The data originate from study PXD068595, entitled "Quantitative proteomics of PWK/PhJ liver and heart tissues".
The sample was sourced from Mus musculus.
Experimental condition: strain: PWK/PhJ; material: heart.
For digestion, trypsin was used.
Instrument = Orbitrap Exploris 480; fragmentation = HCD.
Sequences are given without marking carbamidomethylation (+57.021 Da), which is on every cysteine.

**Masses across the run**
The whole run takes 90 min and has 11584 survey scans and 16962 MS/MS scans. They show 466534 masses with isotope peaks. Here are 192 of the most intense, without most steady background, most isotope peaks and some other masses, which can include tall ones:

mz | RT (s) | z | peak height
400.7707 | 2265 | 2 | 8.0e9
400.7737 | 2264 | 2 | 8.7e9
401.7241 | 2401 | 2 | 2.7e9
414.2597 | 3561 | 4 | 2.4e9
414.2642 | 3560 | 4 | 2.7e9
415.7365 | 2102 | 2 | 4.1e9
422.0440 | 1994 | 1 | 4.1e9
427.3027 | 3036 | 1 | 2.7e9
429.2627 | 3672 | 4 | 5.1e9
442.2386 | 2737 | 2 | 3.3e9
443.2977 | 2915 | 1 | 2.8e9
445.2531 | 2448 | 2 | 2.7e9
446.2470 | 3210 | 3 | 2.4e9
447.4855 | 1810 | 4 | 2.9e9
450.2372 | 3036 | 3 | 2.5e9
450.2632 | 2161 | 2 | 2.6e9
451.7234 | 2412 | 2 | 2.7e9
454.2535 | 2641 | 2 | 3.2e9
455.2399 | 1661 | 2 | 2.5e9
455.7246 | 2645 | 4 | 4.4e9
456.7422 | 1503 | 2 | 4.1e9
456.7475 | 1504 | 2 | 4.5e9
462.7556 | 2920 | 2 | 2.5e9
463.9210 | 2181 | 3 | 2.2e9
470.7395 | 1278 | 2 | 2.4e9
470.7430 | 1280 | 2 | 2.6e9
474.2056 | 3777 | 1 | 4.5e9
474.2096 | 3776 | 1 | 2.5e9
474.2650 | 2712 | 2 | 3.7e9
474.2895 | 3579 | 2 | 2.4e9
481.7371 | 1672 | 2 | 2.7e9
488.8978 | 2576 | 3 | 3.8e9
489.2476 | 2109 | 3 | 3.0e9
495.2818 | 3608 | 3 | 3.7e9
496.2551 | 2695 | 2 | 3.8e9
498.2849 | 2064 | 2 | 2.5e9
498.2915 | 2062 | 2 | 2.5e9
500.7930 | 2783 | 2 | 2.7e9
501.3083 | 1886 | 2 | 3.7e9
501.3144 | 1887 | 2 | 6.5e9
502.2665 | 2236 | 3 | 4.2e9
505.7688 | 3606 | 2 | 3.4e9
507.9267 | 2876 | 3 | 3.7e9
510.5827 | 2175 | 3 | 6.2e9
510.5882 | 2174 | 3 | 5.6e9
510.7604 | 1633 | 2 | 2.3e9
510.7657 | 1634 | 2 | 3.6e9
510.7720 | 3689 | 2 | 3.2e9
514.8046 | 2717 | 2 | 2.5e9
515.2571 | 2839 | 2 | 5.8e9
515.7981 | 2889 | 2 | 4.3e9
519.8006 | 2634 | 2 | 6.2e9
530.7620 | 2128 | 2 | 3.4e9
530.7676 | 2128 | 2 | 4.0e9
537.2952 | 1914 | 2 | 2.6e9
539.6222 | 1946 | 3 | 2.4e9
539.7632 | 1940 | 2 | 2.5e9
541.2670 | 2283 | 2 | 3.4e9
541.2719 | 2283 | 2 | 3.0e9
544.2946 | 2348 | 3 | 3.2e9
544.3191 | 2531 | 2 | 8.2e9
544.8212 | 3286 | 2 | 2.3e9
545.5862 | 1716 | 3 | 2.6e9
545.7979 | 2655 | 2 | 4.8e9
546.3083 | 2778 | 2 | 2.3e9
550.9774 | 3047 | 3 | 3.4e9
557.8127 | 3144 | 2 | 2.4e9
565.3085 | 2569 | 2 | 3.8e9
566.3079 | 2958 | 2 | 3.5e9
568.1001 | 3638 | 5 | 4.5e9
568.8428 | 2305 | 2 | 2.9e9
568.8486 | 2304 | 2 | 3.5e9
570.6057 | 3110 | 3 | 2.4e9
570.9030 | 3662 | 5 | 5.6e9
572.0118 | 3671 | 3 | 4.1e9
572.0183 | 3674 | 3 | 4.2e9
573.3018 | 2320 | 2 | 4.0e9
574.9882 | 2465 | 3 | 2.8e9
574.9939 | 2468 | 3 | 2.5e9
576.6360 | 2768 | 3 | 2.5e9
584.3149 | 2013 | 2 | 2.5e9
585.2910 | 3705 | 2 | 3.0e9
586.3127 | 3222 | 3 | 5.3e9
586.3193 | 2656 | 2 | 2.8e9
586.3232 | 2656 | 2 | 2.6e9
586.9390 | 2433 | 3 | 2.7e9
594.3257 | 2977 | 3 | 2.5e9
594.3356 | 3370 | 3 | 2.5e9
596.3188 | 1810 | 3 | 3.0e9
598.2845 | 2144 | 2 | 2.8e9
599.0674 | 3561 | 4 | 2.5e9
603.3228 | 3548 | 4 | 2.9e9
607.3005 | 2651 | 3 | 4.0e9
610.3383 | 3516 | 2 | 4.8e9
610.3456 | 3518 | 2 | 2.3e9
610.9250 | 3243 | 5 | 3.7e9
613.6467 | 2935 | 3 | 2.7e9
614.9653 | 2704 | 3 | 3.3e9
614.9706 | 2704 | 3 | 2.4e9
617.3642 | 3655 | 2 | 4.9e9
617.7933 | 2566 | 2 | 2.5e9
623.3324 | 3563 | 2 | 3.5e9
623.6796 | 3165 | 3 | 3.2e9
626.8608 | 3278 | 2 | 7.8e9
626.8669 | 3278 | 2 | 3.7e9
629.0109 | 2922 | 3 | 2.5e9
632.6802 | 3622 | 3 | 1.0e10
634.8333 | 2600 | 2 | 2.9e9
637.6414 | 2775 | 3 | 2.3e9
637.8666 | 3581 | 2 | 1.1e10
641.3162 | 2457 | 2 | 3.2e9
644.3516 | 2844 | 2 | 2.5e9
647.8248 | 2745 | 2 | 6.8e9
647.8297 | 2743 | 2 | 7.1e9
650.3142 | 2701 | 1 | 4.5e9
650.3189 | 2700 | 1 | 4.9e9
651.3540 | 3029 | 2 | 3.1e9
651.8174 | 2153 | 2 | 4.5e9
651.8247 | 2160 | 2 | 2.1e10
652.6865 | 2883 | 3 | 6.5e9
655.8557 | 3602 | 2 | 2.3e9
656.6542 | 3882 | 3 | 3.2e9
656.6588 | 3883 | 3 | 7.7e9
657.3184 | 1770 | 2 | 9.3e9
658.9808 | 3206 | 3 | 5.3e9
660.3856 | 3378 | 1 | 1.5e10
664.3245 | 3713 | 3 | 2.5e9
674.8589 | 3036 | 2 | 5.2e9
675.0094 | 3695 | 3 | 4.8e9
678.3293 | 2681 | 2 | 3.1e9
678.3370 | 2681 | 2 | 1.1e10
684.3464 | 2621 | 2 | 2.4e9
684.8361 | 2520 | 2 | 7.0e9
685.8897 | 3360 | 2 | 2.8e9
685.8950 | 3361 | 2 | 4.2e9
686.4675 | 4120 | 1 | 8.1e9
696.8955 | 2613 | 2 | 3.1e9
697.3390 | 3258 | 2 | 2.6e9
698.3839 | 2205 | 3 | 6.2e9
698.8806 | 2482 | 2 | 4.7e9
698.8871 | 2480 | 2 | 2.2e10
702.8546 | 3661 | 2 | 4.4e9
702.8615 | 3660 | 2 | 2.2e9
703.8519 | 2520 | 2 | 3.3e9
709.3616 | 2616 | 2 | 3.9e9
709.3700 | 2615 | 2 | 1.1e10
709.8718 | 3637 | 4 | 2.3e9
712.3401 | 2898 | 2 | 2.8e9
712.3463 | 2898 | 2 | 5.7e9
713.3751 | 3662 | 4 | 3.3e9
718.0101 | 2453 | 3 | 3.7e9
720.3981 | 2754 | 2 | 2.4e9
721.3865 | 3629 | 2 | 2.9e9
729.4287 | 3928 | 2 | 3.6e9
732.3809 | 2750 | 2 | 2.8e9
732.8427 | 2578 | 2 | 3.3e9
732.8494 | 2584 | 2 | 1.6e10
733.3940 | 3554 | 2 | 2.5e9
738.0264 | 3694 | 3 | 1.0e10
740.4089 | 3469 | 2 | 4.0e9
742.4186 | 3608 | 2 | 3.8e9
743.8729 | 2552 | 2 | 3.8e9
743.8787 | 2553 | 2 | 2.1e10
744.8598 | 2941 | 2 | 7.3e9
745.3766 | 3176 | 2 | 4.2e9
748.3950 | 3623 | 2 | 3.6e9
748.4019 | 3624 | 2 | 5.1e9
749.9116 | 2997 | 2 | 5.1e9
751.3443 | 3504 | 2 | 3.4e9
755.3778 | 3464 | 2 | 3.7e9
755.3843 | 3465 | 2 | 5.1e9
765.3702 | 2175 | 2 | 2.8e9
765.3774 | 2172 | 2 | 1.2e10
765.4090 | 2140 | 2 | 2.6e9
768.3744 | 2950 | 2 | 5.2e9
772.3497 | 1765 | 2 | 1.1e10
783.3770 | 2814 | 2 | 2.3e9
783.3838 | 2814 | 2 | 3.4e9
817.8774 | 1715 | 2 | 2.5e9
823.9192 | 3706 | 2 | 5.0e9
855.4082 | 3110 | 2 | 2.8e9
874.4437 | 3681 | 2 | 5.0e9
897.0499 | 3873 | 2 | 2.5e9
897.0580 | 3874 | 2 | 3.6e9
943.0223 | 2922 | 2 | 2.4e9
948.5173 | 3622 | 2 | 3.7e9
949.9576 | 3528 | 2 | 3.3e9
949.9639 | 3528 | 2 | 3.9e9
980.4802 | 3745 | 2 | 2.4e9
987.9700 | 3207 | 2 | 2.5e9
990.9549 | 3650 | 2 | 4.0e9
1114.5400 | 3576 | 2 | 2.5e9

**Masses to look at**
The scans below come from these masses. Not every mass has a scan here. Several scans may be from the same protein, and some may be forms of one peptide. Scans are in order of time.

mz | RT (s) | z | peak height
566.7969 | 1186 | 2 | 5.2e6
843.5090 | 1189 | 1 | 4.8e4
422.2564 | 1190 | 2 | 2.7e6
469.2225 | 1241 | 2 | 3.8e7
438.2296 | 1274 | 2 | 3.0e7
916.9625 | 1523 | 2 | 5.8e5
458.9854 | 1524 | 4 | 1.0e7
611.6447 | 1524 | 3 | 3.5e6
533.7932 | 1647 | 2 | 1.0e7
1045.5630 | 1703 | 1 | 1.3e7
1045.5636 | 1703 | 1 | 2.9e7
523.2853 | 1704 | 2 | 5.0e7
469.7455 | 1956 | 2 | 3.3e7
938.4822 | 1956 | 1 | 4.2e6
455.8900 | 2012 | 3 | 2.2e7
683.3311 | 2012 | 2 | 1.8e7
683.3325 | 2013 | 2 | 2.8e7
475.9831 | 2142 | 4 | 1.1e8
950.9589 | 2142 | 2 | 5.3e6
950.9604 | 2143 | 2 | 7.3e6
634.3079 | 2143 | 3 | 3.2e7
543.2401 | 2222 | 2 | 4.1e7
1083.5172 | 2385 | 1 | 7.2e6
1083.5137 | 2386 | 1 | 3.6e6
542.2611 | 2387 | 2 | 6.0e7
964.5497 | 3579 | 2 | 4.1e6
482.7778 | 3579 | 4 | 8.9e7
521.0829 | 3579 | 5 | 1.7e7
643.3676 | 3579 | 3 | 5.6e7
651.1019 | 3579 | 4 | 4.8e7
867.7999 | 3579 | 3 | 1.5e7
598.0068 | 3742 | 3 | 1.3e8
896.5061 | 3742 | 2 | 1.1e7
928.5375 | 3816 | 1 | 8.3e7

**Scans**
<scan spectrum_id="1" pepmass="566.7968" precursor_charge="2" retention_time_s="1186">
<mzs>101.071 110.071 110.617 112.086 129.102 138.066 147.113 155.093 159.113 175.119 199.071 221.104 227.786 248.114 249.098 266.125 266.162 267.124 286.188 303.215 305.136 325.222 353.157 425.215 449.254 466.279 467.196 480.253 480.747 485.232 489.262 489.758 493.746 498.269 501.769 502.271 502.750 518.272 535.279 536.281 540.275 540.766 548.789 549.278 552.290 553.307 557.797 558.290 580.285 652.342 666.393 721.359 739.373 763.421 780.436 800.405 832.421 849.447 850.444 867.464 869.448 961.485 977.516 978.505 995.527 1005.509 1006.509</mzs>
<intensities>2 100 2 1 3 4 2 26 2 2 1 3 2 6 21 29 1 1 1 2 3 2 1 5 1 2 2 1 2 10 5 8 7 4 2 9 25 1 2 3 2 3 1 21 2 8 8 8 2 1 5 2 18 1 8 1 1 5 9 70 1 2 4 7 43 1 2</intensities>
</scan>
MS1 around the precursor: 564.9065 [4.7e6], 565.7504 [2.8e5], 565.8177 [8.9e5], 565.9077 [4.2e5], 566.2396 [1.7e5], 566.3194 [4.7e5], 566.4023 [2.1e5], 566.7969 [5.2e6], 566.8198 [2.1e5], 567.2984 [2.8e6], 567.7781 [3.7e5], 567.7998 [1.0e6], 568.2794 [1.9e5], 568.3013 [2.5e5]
Likeliest peptide: HQSNISYRK
Probability correct: 99%
Peak labels:
101.071	immonium Q
110.071	immonium H
112.086	immonium R-NH3
129.102	y1-H2O
147.113	y1
248.114	b2-H2O
249.098	b2-NH3
266.125	b2
286.188	y2-NH3
303.215	y2
353.157	b3
449.254	y3-NH3
466.279	y3
467.196	b4
485.232	b8-NH3(2+)
489.262	y8-H2O(2+)
489.758	y8-NH3(2+)
493.746	b8(2+)
498.269	y8(2+)
536.281	y4-NH3
552.290	a5
553.307	y4
557.797	precursor-H2O(2+)
558.290	precursor-NH3(2+)
580.285	b5
666.393	y5
780.436	y6
849.447	y7-H2O
850.444	y7-NH3
867.464	y7
977.516	y8-H2O
978.505	y8-NH3
995.527	y8

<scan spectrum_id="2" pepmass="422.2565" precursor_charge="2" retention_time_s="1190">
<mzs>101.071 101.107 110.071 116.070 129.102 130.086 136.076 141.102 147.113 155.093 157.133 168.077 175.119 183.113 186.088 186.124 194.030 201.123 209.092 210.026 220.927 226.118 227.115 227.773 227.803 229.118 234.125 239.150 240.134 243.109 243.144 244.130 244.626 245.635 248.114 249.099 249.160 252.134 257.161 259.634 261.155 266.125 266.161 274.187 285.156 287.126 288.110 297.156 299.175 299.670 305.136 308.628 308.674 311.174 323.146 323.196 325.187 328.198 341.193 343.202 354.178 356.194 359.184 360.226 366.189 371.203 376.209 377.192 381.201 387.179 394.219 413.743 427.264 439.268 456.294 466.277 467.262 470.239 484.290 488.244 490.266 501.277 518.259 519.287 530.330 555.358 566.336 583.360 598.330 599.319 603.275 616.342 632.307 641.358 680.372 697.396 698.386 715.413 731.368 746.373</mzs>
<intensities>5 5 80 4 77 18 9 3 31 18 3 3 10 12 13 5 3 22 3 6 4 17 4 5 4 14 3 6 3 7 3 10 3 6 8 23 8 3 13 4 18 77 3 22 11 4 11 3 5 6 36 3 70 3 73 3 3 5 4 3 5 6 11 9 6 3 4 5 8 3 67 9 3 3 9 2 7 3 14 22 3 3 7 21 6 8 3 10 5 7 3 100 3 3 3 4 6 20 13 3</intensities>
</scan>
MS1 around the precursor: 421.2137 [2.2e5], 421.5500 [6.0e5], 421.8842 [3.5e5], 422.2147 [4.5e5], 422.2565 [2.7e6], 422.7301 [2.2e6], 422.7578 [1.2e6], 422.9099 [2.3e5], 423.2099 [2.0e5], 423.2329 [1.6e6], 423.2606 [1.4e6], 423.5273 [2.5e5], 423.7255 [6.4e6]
Likeliest peptide: KGQGIVNK
Probability correct: 99%
Peak labels:
101.071	immonium Q
101.107	a1
129.102	y1-H2O
130.086	y1-NH3
147.113	y1
186.124	b2
243.144	y2-H2O
244.130	y2-NH3
261.155	y2
297.156	b3-NH3
343.202	y3-NH3
354.178	b4-NH3
360.226	y3
371.203	b4
413.743	precursor-NH3(2+)
456.294	a5
466.277	b5-H2O
467.262	b5-NH3
484.290	b5
530.330	y5
555.358	a6
566.336	b6-NH3
583.360	b6
641.358	y6-NH3
680.372	b7-NH3
697.396	b7
698.386	y7-NH3
715.413	y7

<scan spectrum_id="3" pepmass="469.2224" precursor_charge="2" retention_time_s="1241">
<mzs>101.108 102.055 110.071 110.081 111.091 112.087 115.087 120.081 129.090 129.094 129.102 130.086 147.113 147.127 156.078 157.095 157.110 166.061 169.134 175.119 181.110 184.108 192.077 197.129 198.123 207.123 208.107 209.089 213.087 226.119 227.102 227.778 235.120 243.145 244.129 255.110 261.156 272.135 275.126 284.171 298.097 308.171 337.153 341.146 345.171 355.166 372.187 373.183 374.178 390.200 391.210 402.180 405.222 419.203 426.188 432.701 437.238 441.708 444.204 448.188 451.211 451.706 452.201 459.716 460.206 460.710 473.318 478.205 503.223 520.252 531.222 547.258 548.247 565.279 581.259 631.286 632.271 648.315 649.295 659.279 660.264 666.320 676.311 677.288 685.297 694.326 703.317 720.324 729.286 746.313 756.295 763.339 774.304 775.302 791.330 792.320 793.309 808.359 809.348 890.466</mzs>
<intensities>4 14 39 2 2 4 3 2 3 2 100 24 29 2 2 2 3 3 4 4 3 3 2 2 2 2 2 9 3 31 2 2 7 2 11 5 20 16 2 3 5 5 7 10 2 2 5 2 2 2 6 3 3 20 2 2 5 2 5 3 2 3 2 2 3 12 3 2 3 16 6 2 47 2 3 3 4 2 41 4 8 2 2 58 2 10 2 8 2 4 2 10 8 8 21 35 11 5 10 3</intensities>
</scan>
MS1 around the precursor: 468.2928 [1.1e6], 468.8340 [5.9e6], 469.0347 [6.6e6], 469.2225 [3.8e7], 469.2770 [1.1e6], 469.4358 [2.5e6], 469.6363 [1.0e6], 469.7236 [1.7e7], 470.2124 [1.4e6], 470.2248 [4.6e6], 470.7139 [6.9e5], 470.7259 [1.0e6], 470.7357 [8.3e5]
Likeliest peptide: RDFEENK
Probability correct: 99%
Peak labels:
101.108	immonium K
102.055	immonium E
112.087	immonium R-NH3
120.081	immonium F
129.102	y1-H2O
130.086	y1-NH3
147.113	y1
243.145	y2-H2O
244.129	y2-NH3
255.110	b2-NH3
261.156	y2
272.135	b2
372.187	y3-H2O
390.200	y3
391.210	a3
402.180	b3-NH3
419.203	b3
460.710	precursor-NH3(2+)
520.252	a4
531.222	b4-NH3
548.247	b4
649.295	a5
659.279	b5-H2O
660.264	b5-NH3
677.288	b5
763.339	a6
774.304	b6-NH3
791.330	b6
Further peaks fit a co-eluting peptide: VAHPQDPHHSSEKPVIHCHK (5+), giving y2 284.171, b3 308.171, b4 405.222, y3 444.204, y4 581.259, y7 890.466

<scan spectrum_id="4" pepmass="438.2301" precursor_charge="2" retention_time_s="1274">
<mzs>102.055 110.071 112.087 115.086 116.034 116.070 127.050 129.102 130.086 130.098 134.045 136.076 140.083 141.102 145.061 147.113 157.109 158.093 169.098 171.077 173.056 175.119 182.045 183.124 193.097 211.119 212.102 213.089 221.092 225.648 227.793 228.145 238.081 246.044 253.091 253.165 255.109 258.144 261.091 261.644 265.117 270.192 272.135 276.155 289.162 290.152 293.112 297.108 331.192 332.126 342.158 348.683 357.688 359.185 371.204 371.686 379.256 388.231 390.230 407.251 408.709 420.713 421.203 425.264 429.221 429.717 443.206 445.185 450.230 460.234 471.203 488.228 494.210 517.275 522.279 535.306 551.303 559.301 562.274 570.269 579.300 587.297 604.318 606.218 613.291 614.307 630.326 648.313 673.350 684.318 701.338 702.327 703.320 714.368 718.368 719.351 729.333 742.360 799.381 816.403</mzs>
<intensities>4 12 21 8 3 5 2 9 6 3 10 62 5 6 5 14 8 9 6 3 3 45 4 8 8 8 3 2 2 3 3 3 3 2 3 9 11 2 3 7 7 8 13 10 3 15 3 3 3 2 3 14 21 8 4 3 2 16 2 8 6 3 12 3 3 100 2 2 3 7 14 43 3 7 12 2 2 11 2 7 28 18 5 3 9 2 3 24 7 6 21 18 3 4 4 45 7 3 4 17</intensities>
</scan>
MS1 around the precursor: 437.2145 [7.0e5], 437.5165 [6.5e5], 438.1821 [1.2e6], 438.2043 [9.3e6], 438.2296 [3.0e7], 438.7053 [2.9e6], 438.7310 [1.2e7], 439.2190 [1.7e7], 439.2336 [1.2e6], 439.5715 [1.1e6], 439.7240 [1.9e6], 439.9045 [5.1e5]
Likeliest peptide: RAMEVNR
Probability correct: 99%
Peak labels:
102.055	immonium E
112.087	immonium R-NH3
157.109	y1-H2O
158.093	y1-NH3
175.119	y1
211.119	b2-NH3
228.145	b2
261.091	int ME
272.135	y2-NH3
289.162	y2
331.192	a3
332.126	int AME
342.158	b3-NH3
359.185	b3
371.204	y3-NH3
388.231	y3
429.221	precursor-H2O(2+)
429.717	precursor-NH3(2+)
460.234	a4
471.203	b4-NH3
488.228	b4
517.275	y4
559.301	a5
570.269	b5-NH3
587.297	b5
648.313	y5
684.318	b6-NH3
701.338	b6
702.327	y6-NH3
719.351	y6

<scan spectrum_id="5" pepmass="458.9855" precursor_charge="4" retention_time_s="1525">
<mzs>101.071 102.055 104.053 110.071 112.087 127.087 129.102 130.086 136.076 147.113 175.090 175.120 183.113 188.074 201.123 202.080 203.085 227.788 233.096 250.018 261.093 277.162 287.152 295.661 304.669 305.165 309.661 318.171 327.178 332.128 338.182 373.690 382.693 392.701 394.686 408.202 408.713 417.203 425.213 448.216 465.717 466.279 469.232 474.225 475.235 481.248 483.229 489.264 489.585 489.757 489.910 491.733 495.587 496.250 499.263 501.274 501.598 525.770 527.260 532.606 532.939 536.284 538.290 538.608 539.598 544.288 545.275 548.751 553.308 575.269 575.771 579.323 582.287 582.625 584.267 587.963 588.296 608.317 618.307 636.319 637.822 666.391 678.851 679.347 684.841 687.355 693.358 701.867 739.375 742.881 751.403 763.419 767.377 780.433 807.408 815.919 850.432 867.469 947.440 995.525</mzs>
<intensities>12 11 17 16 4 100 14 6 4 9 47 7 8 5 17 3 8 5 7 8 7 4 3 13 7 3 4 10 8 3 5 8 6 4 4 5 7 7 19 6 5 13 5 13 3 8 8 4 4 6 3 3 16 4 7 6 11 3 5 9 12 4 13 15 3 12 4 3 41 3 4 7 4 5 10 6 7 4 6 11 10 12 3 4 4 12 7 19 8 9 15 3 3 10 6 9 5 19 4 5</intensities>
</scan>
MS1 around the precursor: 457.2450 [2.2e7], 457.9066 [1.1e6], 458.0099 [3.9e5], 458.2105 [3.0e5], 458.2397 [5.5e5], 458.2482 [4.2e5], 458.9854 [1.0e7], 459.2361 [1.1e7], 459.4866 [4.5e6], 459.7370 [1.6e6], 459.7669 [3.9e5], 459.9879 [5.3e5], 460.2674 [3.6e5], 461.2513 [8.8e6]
Against scan 1, the neutral mass is about 700.33 Da heavier. Shared peaks include that scan's y1, y3, y4, y5, y6, y7 and y8.
Likeliest peptide: AMEVNRHQSNISYRK
Probability correct: 99%
Peak labels:
101.071	immonium Q
102.055	immonium E
104.053	immonium M
110.071	immonium H
112.087	immonium R-NH3
129.102	y1-H2O
130.086	y1-NH3
136.076	immonium Y
147.113	y1
175.090	a2
203.085	b2
277.162	y4(2+)
332.128	b3
466.279	y3
489.264	y8-H2O(2+)
489.757	y8-NH3(2+)
499.263	int EVNR
501.274	y12(3+)
536.284	y4-NH3
544.288	y13(3+)
553.308	y4
575.269	b10-H2O(2+)
575.771	b10-H2O(2+)+i
584.267	b10(2+)
587.963	y14(3+)
588.296	y14(3+)+i
666.391	y5
693.358	y11-NH3(2+)
701.867	y11(2+)
742.881	y12-NH3(2+)
751.403	y12(2+)
763.419	y6-NH3
780.433	y6
807.408	y13-NH3(2+)
815.919	y13(2+)
850.432	y7-NH3
867.469	y7
995.525	y8

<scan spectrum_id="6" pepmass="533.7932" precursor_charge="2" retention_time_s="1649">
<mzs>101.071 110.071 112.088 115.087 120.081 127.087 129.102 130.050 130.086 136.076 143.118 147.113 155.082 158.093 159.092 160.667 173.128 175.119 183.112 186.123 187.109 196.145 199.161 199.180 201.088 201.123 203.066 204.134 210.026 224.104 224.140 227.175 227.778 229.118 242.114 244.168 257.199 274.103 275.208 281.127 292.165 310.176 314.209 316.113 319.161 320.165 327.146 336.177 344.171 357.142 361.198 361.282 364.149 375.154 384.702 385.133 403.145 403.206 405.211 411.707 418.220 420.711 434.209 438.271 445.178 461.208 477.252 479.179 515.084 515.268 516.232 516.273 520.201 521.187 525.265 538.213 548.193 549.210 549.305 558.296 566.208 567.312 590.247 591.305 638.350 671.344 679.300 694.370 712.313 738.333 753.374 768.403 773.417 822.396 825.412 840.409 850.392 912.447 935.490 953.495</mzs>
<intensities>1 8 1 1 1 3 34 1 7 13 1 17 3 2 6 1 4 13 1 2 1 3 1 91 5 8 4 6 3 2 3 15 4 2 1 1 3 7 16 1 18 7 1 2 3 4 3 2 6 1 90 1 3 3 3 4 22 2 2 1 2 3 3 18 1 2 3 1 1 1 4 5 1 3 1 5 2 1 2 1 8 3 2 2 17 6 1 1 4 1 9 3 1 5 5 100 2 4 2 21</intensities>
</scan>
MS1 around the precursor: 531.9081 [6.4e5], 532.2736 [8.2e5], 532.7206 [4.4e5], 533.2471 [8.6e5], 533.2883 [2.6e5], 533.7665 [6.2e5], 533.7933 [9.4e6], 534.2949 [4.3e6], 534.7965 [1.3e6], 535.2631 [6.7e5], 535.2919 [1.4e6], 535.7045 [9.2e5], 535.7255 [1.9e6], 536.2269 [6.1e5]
Likeliest peptide: IISDAEYKK
Probability correct: 99%
Peak labels:
129.102	y1-H2O
130.086	y1-NH3
136.076	immonium Y
147.113	y1
173.128	int IS-CO
183.112	int IS-H2O
199.180	a2
201.088	int AE
201.123	int IS
203.066	int SD
227.175	b2
257.199	y2-H2O
274.103	int SDA
275.208	y2
292.165	int YK
314.209	b3
316.113	int DAE
364.149	int AEY
403.145	int SDAE
411.707	y7-H2O(2+)
420.711	y7(2+)
438.271	y3
477.252	y8(2+)
479.179	int DAEY
549.305	y4-H2O
567.312	y4
638.350	y5
753.374	y6
822.396	y7-H2O
840.409	y7
935.490	y8-H2O
953.495	y8

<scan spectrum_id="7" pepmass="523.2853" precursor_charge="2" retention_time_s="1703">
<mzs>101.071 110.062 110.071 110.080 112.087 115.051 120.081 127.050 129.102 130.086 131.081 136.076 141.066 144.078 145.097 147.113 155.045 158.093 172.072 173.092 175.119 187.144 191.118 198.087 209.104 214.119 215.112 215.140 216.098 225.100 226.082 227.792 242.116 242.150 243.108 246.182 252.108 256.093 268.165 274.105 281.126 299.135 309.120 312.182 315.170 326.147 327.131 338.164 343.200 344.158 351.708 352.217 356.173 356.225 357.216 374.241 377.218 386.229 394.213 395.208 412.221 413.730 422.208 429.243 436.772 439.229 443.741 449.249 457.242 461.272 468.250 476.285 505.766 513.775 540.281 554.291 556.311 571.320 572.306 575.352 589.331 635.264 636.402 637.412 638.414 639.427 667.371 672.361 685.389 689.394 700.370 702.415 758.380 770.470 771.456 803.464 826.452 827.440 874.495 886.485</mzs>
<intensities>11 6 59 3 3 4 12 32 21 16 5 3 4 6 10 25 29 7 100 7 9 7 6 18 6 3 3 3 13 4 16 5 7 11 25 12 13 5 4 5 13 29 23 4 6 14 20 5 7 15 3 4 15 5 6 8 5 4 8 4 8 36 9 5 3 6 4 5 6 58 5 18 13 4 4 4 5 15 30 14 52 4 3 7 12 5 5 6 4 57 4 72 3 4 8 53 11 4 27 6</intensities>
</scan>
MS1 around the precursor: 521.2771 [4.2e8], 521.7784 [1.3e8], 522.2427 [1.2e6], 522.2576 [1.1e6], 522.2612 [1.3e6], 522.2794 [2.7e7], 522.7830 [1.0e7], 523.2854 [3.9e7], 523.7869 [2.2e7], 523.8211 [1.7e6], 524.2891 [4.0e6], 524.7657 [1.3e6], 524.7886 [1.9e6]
Likeliest peptide: GNATLQSQVK
Probability correct: 99%
Peak labels:
101.071	immonium Q
129.102	y1-H2O
130.086	y1-NH3
144.078	a2
145.097	int AT-CO
147.113	y1
155.045	b2-NH3
172.072	b2
173.092	int AT
187.144	int TL-CO
198.087	int QS-H2O
215.112	a3
215.140	int TL
216.098	int QS
225.100	b3-H2O
226.082	b3-NH3
242.150	int LQ
243.108	b3
246.182	y2
326.147	b4-H2O
327.131	b4-NH3
343.200	y6-NH3(2+)
344.158	b4
351.708	y6(2+)
357.216	y3-NH3
374.241	y3
429.243	y8-NH3(2+)
439.229	b5-H2O
457.242	b5
461.272	y4
571.320	y5-H2O
572.306	y5-NH3
589.331	y5
685.389	y6-NH3
702.415	y6
803.464	y7
874.495	y8

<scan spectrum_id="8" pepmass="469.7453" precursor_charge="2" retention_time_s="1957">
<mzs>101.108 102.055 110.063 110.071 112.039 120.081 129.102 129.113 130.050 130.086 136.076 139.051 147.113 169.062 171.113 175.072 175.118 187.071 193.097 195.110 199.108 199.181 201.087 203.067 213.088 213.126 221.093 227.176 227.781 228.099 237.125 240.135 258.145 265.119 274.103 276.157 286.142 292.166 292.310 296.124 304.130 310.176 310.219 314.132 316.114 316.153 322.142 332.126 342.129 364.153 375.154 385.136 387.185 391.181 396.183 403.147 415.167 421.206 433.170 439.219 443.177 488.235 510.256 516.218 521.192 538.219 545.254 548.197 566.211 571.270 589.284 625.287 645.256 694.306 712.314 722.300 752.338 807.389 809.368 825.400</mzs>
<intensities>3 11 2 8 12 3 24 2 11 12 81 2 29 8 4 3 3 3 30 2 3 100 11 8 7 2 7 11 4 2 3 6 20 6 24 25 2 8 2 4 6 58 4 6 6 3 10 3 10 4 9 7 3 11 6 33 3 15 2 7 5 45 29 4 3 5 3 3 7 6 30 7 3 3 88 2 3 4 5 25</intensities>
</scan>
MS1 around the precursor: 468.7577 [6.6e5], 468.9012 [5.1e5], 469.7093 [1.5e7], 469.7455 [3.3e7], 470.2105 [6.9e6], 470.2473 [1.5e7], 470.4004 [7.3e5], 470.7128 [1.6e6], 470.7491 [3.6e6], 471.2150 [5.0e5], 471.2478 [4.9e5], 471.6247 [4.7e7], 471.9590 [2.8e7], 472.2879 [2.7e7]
Against scan 6, this peptide measures about 128.10 Da lighter. Recurring here: scan 6's b2 and y1. Moved by the same mass: scan 6's y3 to 310.176 (y2 here), y4 to 439.219 (y3 here), y5 to 510.256 (y4 here), y6 to 625.287 (y5 here), y7 to 712.314 (y6 here).
Likeliest peptide: IISDAEYK
Probability correct: 99%
Peak labels:
101.108	immonium K
102.055	immonium E
129.102	y1-H2O
130.086	y1-NH3
136.076	immonium Y
147.113	y1
175.072	int SD-CO
187.071	int DA
199.181	a2
201.087	int AE
203.067	int SD
227.176	b2
274.103	int SDA
292.166	y2-H2O
310.176	y2
316.114	int DAE
316.153	int ISD
364.153	int AEY
387.185	int ISDA
403.147	int SDAE
421.206	y3-H2O
439.219	y3
510.256	y4
625.287	y5
694.306	y6-H2O
712.314	y6
807.389	y7-H2O
825.400	y7

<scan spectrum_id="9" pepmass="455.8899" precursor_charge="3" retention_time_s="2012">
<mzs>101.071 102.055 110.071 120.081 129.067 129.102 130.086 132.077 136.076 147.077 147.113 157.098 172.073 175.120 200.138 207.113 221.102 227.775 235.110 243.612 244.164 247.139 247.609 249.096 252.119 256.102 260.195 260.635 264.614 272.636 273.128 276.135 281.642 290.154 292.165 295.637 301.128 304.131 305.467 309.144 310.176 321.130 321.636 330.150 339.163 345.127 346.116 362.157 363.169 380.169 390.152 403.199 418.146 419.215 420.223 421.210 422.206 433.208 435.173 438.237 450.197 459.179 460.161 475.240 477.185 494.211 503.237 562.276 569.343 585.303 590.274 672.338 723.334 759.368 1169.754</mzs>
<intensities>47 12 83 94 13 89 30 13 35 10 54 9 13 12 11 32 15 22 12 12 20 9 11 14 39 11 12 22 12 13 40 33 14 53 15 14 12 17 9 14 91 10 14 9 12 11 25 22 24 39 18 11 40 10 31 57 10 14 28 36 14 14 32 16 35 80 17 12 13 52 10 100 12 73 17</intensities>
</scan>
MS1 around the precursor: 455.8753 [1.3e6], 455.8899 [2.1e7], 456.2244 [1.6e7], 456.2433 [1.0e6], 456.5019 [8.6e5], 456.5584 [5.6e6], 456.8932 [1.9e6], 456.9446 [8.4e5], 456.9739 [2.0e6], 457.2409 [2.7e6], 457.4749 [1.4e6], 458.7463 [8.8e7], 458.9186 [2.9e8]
Likeliest peptide: NQHNISSFQYK
Probability correct: 99%
Peak labels:
101.071	immonium Q
110.071	immonium H
120.081	immonium F
129.102	y1-H2O
130.086	y1-NH3
136.076	immonium Y
147.077	y2-NH3(2+)
147.113	y1
207.113	int SF-CO
235.110	int SF
247.609	b4(2+)
276.135	int FQ
292.165	y2-H2O
295.637	b5-NH3(2+)
310.176	y2
362.157	b3-H2O
363.169	int SFQ
380.169	b3
420.223	y3-H2O
421.210	y3-NH3
438.237	y3
450.197	int SSFQ
477.185	b4-NH3
494.211	b4
562.276	y9(2+)
585.303	y4
590.274	b5-NH3
672.338	y5
759.368	y6

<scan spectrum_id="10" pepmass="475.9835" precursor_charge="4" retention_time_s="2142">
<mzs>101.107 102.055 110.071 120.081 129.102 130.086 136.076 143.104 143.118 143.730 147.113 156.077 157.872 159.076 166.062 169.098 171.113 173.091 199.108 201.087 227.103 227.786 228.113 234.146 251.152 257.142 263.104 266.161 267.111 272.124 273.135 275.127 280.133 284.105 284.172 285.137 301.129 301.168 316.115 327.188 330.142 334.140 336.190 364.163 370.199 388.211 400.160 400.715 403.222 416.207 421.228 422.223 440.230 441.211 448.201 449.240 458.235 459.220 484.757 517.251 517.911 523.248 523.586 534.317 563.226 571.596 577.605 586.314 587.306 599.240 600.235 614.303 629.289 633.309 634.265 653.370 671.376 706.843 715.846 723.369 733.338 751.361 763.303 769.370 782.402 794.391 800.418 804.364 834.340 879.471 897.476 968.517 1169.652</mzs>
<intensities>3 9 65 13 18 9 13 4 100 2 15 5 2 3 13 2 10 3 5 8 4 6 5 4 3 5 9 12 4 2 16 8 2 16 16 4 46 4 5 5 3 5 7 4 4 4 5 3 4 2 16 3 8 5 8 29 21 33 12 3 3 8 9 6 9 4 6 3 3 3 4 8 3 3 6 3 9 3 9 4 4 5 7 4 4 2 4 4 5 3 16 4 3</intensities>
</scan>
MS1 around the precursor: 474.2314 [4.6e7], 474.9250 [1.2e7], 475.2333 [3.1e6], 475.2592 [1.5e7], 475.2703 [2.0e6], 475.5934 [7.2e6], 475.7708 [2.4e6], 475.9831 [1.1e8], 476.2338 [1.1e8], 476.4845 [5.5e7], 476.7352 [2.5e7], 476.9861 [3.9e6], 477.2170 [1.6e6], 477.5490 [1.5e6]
Likeliest peptide: GLYHFDAEAPEHLHHK
Probability correct: 99%
Peak labels:
101.107	immonium K
102.055	immonium E
110.071	immonium H
120.081	immonium F
129.102	y1-H2O
130.086	y1-NH3
136.076	immonium Y
143.118	a2
147.113	y1
169.098	int AP
171.113	b2
173.091	int AE-CO
199.108	int PE-CO
201.087	int AE
227.103	int PE
251.152	int HL
257.142	int HF-CO
263.104	int FD
266.161	y2-H2O
267.111	int EH
272.124	int AEA
273.135	int YH-CO
275.127	int HH
284.172	y2
285.137	int HF
301.129	int YH
316.115	int DAE
334.140	int FDA
336.190	y5(2+)
364.163	int PEH
388.211	int HLH
400.160	int HFD
400.715	y6(2+)
403.222	y3-H2O
421.228	y3
440.230	y7-H2O(2+)
448.201	int YHF
449.240	y7(2+)
484.757	y8(2+)
517.251	int EHLH
523.248	y13(3+)
523.586	y13(3+)+i
534.317	y4
563.226	int YHFD
577.605	y14(3+)
614.303	int PEHLH
633.309	y11-H2O(2+)
671.376	y5
706.843	y12-H2O(2+)
715.846	y12(2+)
733.338	b6
751.361	int PEHLHH
782.402	y6-H2O
800.418	y6
804.364	b7
879.471	y7-H2O
897.476	y7
968.517	y8

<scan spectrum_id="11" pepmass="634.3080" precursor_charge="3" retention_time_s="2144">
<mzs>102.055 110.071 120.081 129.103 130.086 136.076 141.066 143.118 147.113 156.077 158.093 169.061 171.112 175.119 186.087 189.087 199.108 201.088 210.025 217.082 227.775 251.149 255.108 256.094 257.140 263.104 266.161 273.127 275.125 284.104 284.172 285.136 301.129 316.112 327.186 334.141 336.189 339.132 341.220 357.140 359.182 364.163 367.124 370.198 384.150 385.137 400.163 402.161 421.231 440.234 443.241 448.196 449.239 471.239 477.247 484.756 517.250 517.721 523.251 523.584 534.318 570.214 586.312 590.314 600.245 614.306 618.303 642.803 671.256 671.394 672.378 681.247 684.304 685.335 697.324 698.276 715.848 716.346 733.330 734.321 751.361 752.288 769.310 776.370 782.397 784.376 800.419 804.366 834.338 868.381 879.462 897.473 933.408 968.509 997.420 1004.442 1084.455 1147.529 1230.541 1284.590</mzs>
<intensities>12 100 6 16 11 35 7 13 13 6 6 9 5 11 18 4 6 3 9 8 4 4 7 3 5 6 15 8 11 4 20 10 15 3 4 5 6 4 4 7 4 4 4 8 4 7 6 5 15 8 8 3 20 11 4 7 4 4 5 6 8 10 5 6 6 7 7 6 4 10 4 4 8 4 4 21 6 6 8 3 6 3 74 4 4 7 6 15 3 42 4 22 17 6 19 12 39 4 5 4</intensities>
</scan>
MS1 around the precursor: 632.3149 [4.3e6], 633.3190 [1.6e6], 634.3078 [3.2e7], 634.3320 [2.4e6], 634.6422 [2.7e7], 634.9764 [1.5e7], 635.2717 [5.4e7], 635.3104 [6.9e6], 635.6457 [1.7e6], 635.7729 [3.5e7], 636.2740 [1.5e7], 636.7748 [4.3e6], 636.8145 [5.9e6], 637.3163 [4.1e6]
Same neutral mass as scan 10, at another charge and at about the same time. Recurring here: that scan's y5(2+), y6, y7, y7(2+), y8, y8(2+), y12(2+) and y13(3+).
Likeliest peptide: GLYHFDAEAPEHLHHK
Probability correct: 99%
Peak labels:
102.055	immonium E
110.071	immonium H
120.081	immonium F
129.103	y1-H2O
130.086	y1-NH3
136.076	immonium Y
143.118	a2
147.113	y1
171.112	b2
266.161	y2-H2O
284.172	y2
316.112	int DAE
334.141	int FDA
336.189	y5(2+)
364.163	int PEH
400.163	int HFD
421.231	y3
440.234	y7-H2O(2+)
443.241	a4
448.196	int YHF
449.239	y7(2+)
471.239	b4
477.247	int PEHL
484.756	y8(2+)
517.250	int EHLH
523.251	y13(3+)
523.584	y13(3+)+i
534.318	y4
614.306	int PEHLH
618.303	b5
684.304	b12(2+)
715.848	y12(2+)
716.346	y12(2+)+i
733.330	b6
751.361	int PEHLHH
776.370	a7
782.397	y6-H2O
784.376	y13(2+)
800.419	y6
804.366	b7
879.462	y7-H2O
897.473	y7
933.408	b8
968.509	y8
1004.442	b9
1230.541	b11

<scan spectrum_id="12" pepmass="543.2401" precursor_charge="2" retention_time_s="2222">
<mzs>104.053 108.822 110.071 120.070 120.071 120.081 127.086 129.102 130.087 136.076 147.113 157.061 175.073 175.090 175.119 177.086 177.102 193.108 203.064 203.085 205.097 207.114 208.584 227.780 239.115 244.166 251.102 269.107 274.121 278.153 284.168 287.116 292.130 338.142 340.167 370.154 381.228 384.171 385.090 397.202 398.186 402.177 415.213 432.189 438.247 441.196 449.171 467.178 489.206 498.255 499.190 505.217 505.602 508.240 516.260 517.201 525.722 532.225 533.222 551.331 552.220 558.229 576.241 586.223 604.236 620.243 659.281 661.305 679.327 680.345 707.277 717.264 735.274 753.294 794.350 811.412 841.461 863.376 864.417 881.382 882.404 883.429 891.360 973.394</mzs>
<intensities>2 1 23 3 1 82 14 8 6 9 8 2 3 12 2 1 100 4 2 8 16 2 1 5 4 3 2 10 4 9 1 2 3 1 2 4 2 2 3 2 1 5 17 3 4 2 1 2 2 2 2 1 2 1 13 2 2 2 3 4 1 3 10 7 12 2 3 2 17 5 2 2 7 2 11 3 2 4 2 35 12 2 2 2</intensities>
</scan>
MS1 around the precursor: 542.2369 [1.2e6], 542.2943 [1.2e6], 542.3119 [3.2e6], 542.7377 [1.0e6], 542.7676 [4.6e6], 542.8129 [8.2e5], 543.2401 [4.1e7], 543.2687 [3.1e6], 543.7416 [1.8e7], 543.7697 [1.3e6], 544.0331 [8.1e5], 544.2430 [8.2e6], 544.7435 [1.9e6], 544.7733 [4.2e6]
Likeliest peptide: GFSDYTHMK
Probability correct: 99%
Peak labels:
104.053	immonium M
110.071	immonium H
120.081	immonium F
129.102	y1-H2O
130.087	y1-NH3
136.076	immonium Y
147.113	y1
175.073	int SD-CO
177.102	a2
203.064	int SD
205.097	b2
239.115	int TH
269.107	int HM
274.121	b3-H2O
278.153	y2
292.130	b3
340.167	y5(2+)
370.154	int THM
397.202	y3-H2O
398.186	y3-NH3
402.177	int YTH
415.213	y3
432.189	y7-H2O(2+)
441.196	y7(2+)
467.178	int SDYT
498.255	y4-H2O
516.260	y4
517.201	int DYTH
533.222	int YTHM
661.305	y5-H2O
679.327	y5
794.350	y6
863.376	y7-H2O
881.382	y7

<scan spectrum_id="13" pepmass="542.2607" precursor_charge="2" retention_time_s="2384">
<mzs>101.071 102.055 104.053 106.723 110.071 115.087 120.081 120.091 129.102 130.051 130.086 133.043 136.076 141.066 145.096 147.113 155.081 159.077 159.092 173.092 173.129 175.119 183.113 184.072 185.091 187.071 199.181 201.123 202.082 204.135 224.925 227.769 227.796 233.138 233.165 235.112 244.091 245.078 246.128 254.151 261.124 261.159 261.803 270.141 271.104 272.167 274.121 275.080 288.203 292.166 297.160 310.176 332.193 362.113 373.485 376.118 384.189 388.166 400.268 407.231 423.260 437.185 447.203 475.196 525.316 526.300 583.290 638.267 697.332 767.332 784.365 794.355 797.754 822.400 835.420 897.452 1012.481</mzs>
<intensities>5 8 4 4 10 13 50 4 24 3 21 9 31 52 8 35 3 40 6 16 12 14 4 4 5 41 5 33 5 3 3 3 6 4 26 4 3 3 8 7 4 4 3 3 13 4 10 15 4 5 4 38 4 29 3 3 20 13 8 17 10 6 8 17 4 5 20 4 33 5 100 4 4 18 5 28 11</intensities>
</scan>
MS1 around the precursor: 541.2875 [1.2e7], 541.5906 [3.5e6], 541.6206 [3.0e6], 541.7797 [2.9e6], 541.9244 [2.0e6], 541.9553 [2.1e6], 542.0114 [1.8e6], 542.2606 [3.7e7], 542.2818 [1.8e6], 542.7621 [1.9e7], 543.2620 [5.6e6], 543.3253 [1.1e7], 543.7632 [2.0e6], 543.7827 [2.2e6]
Likeliest peptide: ADLSNCLYK
Probability correct: 99%
Peak labels:
129.102	y1-H2O
130.086	y1-NH3
133.043	immonium C(cam)
136.076	immonium Y
147.113	y1
159.077	a2
173.129	int LS-CO
183.113	int LS-H2O
184.072	int SN-H2O
187.071	b2
201.123	int LS
202.082	int SN
246.128	int CL-CO
274.121	int CL
275.080	int NC
292.166	y2-H2O
310.176	y2
362.113	int SNC
388.166	int NCL
423.260	y3
437.185	int CLY
475.196	int LSNC
583.290	y4
697.332	y5
767.332	y6-NH3
784.365	y6
897.452	y7
1012.481	y8

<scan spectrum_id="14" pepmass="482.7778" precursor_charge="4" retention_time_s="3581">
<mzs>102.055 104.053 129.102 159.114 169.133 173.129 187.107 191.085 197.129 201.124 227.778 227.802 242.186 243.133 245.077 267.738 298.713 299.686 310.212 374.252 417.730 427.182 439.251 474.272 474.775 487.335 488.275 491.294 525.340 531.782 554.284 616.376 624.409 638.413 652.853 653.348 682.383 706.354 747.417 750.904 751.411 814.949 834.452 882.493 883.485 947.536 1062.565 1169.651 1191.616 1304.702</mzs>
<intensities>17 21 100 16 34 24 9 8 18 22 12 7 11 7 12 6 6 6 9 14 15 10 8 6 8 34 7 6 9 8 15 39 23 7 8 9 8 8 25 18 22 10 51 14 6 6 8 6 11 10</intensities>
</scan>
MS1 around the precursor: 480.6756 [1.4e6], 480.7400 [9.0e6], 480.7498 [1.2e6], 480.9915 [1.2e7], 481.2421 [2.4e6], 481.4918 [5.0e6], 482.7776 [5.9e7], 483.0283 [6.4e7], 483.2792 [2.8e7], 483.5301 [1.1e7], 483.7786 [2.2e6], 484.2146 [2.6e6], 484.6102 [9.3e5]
Likeliest peptide: VSLKPVIEDLSMELARK
Probability correct: 99%
Peak labels:
102.055	immonium E
104.053	immonium M
129.102	y1-H2O
159.114	a2
169.133	int PV-CO
173.129	int SL-CO
187.107	b2
197.129	int PV
201.124	int SL
242.186	int LK
243.133	int IE
245.077	int ED
299.686	y5-H2O(2+)
310.212	int PVI
374.252	y3
417.730	y7(2+)
474.272	y8(2+)
487.335	y4
491.294	b9(2+)
525.340	b5
531.782	y9(2+)
554.284	int PVIED
616.376	y5
624.409	b6
652.853	y11(2+)
747.417	y6
750.904	y13(2+)
751.411	y13(2+)+i
814.949	y14(2+)
834.452	y7
882.493	b16-H2O(2+)
947.536	y8
1062.565	y9
1191.616	y10
1304.702	y11

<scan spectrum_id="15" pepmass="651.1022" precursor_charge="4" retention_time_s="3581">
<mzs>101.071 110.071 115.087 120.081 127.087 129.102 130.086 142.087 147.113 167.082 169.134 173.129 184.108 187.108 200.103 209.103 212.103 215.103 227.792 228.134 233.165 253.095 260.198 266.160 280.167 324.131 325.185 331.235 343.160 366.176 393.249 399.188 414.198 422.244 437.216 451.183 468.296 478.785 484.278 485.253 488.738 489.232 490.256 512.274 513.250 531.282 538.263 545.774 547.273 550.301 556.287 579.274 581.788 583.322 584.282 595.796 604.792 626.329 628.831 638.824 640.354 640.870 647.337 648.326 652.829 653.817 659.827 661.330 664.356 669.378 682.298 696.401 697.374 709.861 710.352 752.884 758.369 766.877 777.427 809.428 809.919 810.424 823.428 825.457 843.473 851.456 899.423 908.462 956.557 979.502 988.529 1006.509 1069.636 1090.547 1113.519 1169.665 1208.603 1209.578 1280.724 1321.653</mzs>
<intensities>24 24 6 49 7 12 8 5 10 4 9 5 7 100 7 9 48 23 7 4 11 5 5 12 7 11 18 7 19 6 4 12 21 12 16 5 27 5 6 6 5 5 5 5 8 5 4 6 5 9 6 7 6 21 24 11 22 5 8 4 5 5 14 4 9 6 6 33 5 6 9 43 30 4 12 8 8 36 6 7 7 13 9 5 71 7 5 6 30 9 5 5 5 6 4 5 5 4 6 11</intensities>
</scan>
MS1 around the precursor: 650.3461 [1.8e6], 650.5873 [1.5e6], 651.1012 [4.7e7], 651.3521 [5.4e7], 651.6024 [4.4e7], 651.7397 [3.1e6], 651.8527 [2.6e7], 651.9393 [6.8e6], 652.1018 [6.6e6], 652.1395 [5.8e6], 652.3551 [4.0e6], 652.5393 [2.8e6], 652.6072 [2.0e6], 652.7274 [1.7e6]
Likeliest peptide: DVQAMHKPVSDLPNLLFLDHALK
Probability correct: 99%
Peak labels:
101.071	immonium Q
110.071	immonium H
120.081	immonium F
129.102	y1-H2O
130.086	y1-NH3
147.113	y1
184.108	int PN-CO
187.108	a2
200.103	int QA
209.103	int HA
212.103	int PN
215.103	b2
228.134	int VQ
253.095	int DH
260.198	y2
266.160	int HK
324.131	int DHA
325.185	int LPN
331.235	y3
343.160	b3
366.176	int LDH
399.188	int PVSD
414.198	b4
422.244	y7(2+)
437.216	int LDHA
468.296	y4
478.785	y8(2+)
512.274	int PVSDL
513.250	int FLDH
538.263	b10-H2O(2+)
547.273	b10(2+)
583.322	y5
595.796	b11-H2O(2+)
604.792	b11(2+)
640.870	y11(2+)
652.829	b12-NH3(2+)
661.330	b12(2+)
682.298	b6
696.401	y6
709.861	b13(2+)
758.369	b14-NH3(2+)
766.877	b14(2+)
823.428	b15(2+)
825.457	y7-H2O
843.473	y7
956.557	y8
1006.509	b9
1069.636	y9
1280.724	y11
1321.653	b12

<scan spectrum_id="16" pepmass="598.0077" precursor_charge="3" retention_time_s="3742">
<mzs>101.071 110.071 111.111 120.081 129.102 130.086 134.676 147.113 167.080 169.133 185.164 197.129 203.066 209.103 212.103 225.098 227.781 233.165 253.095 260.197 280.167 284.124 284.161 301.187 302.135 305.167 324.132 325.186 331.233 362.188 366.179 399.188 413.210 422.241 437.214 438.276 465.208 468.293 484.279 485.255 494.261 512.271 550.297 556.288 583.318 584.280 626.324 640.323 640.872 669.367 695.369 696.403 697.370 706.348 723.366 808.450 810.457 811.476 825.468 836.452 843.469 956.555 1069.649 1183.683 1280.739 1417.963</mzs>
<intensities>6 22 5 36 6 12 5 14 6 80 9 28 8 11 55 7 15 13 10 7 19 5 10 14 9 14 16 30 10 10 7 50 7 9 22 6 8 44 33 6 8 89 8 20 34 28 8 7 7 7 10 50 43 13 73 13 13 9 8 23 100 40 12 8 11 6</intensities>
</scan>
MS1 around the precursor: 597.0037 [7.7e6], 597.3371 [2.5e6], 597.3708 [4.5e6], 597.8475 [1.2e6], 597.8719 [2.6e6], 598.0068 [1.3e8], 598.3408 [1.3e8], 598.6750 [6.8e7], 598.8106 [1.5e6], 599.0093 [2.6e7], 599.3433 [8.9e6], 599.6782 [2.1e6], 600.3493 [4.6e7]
Compared with scan 15, this peptide measures about 809.38 Da lighter. Recurring here: that scan's y5, y6, y7, y7(2+), y8, y9, y11 and y11(2+). Shifted by that mass: scan 15's b9 to 197.129 (b2 here), b12 to 512.271 (b5 here).
Likeliest peptide: PVSDLPNLLFLDHALK
Probability correct: 99%
Peak labels:
110.071	immonium H
120.081	immonium F
129.102	y1-H2O
130.086	y1-NH3
147.113	y1
169.133	a2
197.129	b2
203.066	int SD
209.103	int HA
212.103	int PN
225.098	int DH-CO
253.095	int DH
260.197	y2
284.124	int VSD-H2O
284.161	b3
302.135	int VSD
324.132	int DHA
325.186	int LPN
331.233	y3
366.179	int LDH
399.188	b4
422.241	y7(2+)
437.214	int LDHA
468.293	y4
484.279	a5
494.261	b5-H2O
512.271	b5
583.318	y5
640.872	y11(2+)
695.369	a7
696.403	y6
706.348	b7-NH3
723.366	b7
825.468	y7-H2O
836.452	b8
843.469	y7
956.555	y8
1069.649	y9
1183.683	y10
1280.739	y11

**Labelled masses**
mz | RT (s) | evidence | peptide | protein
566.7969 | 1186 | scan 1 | HQSNISYRK | Nebl
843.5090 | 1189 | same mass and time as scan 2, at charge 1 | KGQGIVNK | Nebl
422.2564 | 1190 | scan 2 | KGQGIVNK | Nebl
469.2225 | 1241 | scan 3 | RDFEENK | Nebl
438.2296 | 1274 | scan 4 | RAMEVNR | Nebl
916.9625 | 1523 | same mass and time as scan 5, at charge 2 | AMEVNRHQSNISYRK | Nebl
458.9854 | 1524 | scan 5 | AMEVNRHQSNISYRK | Nebl
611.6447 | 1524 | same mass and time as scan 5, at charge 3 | AMEVNRHQSNISYRK | Nebl
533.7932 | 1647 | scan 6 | IISDAEYKK | Nebl
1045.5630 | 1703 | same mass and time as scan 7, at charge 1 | GNATLQSQVK | Nebl
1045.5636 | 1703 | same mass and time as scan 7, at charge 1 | GNATLQSQVK | Nebl
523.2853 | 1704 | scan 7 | GNATLQSQVK | Nebl
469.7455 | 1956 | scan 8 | IISDAEYK | Nebl
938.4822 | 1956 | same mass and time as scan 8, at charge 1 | IISDAEYK | Nebl
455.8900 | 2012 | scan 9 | NQHNISSFQYK | a variant or close relative of Nebl
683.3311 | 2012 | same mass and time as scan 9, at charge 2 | NQHNISSFQYK | a variant or close relative of Nebl
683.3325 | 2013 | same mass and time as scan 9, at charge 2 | NQHNISSFQYK | a variant or close relative of Nebl
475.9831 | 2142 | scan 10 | GLYHFDAEAPEHLHHK | Nebl
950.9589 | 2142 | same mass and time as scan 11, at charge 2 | GLYHFDAEAPEHLHHK | Nebl
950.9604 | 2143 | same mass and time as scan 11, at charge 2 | GLYHFDAEAPEHLHHK | Nebl
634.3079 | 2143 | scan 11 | GLYHFDAEAPEHLHHK | Nebl
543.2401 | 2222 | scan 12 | GFSDYTHMK | Nebl
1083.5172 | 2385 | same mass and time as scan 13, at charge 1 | ADLSNCLYK | Nebl
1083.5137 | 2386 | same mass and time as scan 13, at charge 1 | ADLSNCLYK | Nebl
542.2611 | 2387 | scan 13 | ADLSNCLYK | Nebl
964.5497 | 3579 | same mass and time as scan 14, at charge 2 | VSLKPVIEDLSMELARK | Nebl
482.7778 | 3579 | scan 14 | VSLKPVIEDLSMELARK | Nebl
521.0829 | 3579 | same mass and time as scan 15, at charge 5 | DVQAMHKPVSDLPNLLFLDHALK | Nebl
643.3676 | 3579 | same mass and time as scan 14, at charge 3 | VSLKPVIEDLSMELARK | Nebl
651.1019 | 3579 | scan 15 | DVQAMHKPVSDLPNLLFLDHALK | Nebl
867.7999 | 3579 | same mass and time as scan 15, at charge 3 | DVQAMHKPVSDLPNLLFLDHALK | Nebl
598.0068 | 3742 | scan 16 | PVSDLPNLLFLDHALK | Nebl
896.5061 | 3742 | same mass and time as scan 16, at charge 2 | PVSDLPNLLFLDHALK | Nebl
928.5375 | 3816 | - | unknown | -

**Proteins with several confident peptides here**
- Scans 1, 2, 3, 4, 5, 6, 7, 8, 9, 10, 11, 12, 13, 14, 15 and 16: 15 peptides of Nebulette (Nebl, B7ZCI2) or of its close relatives.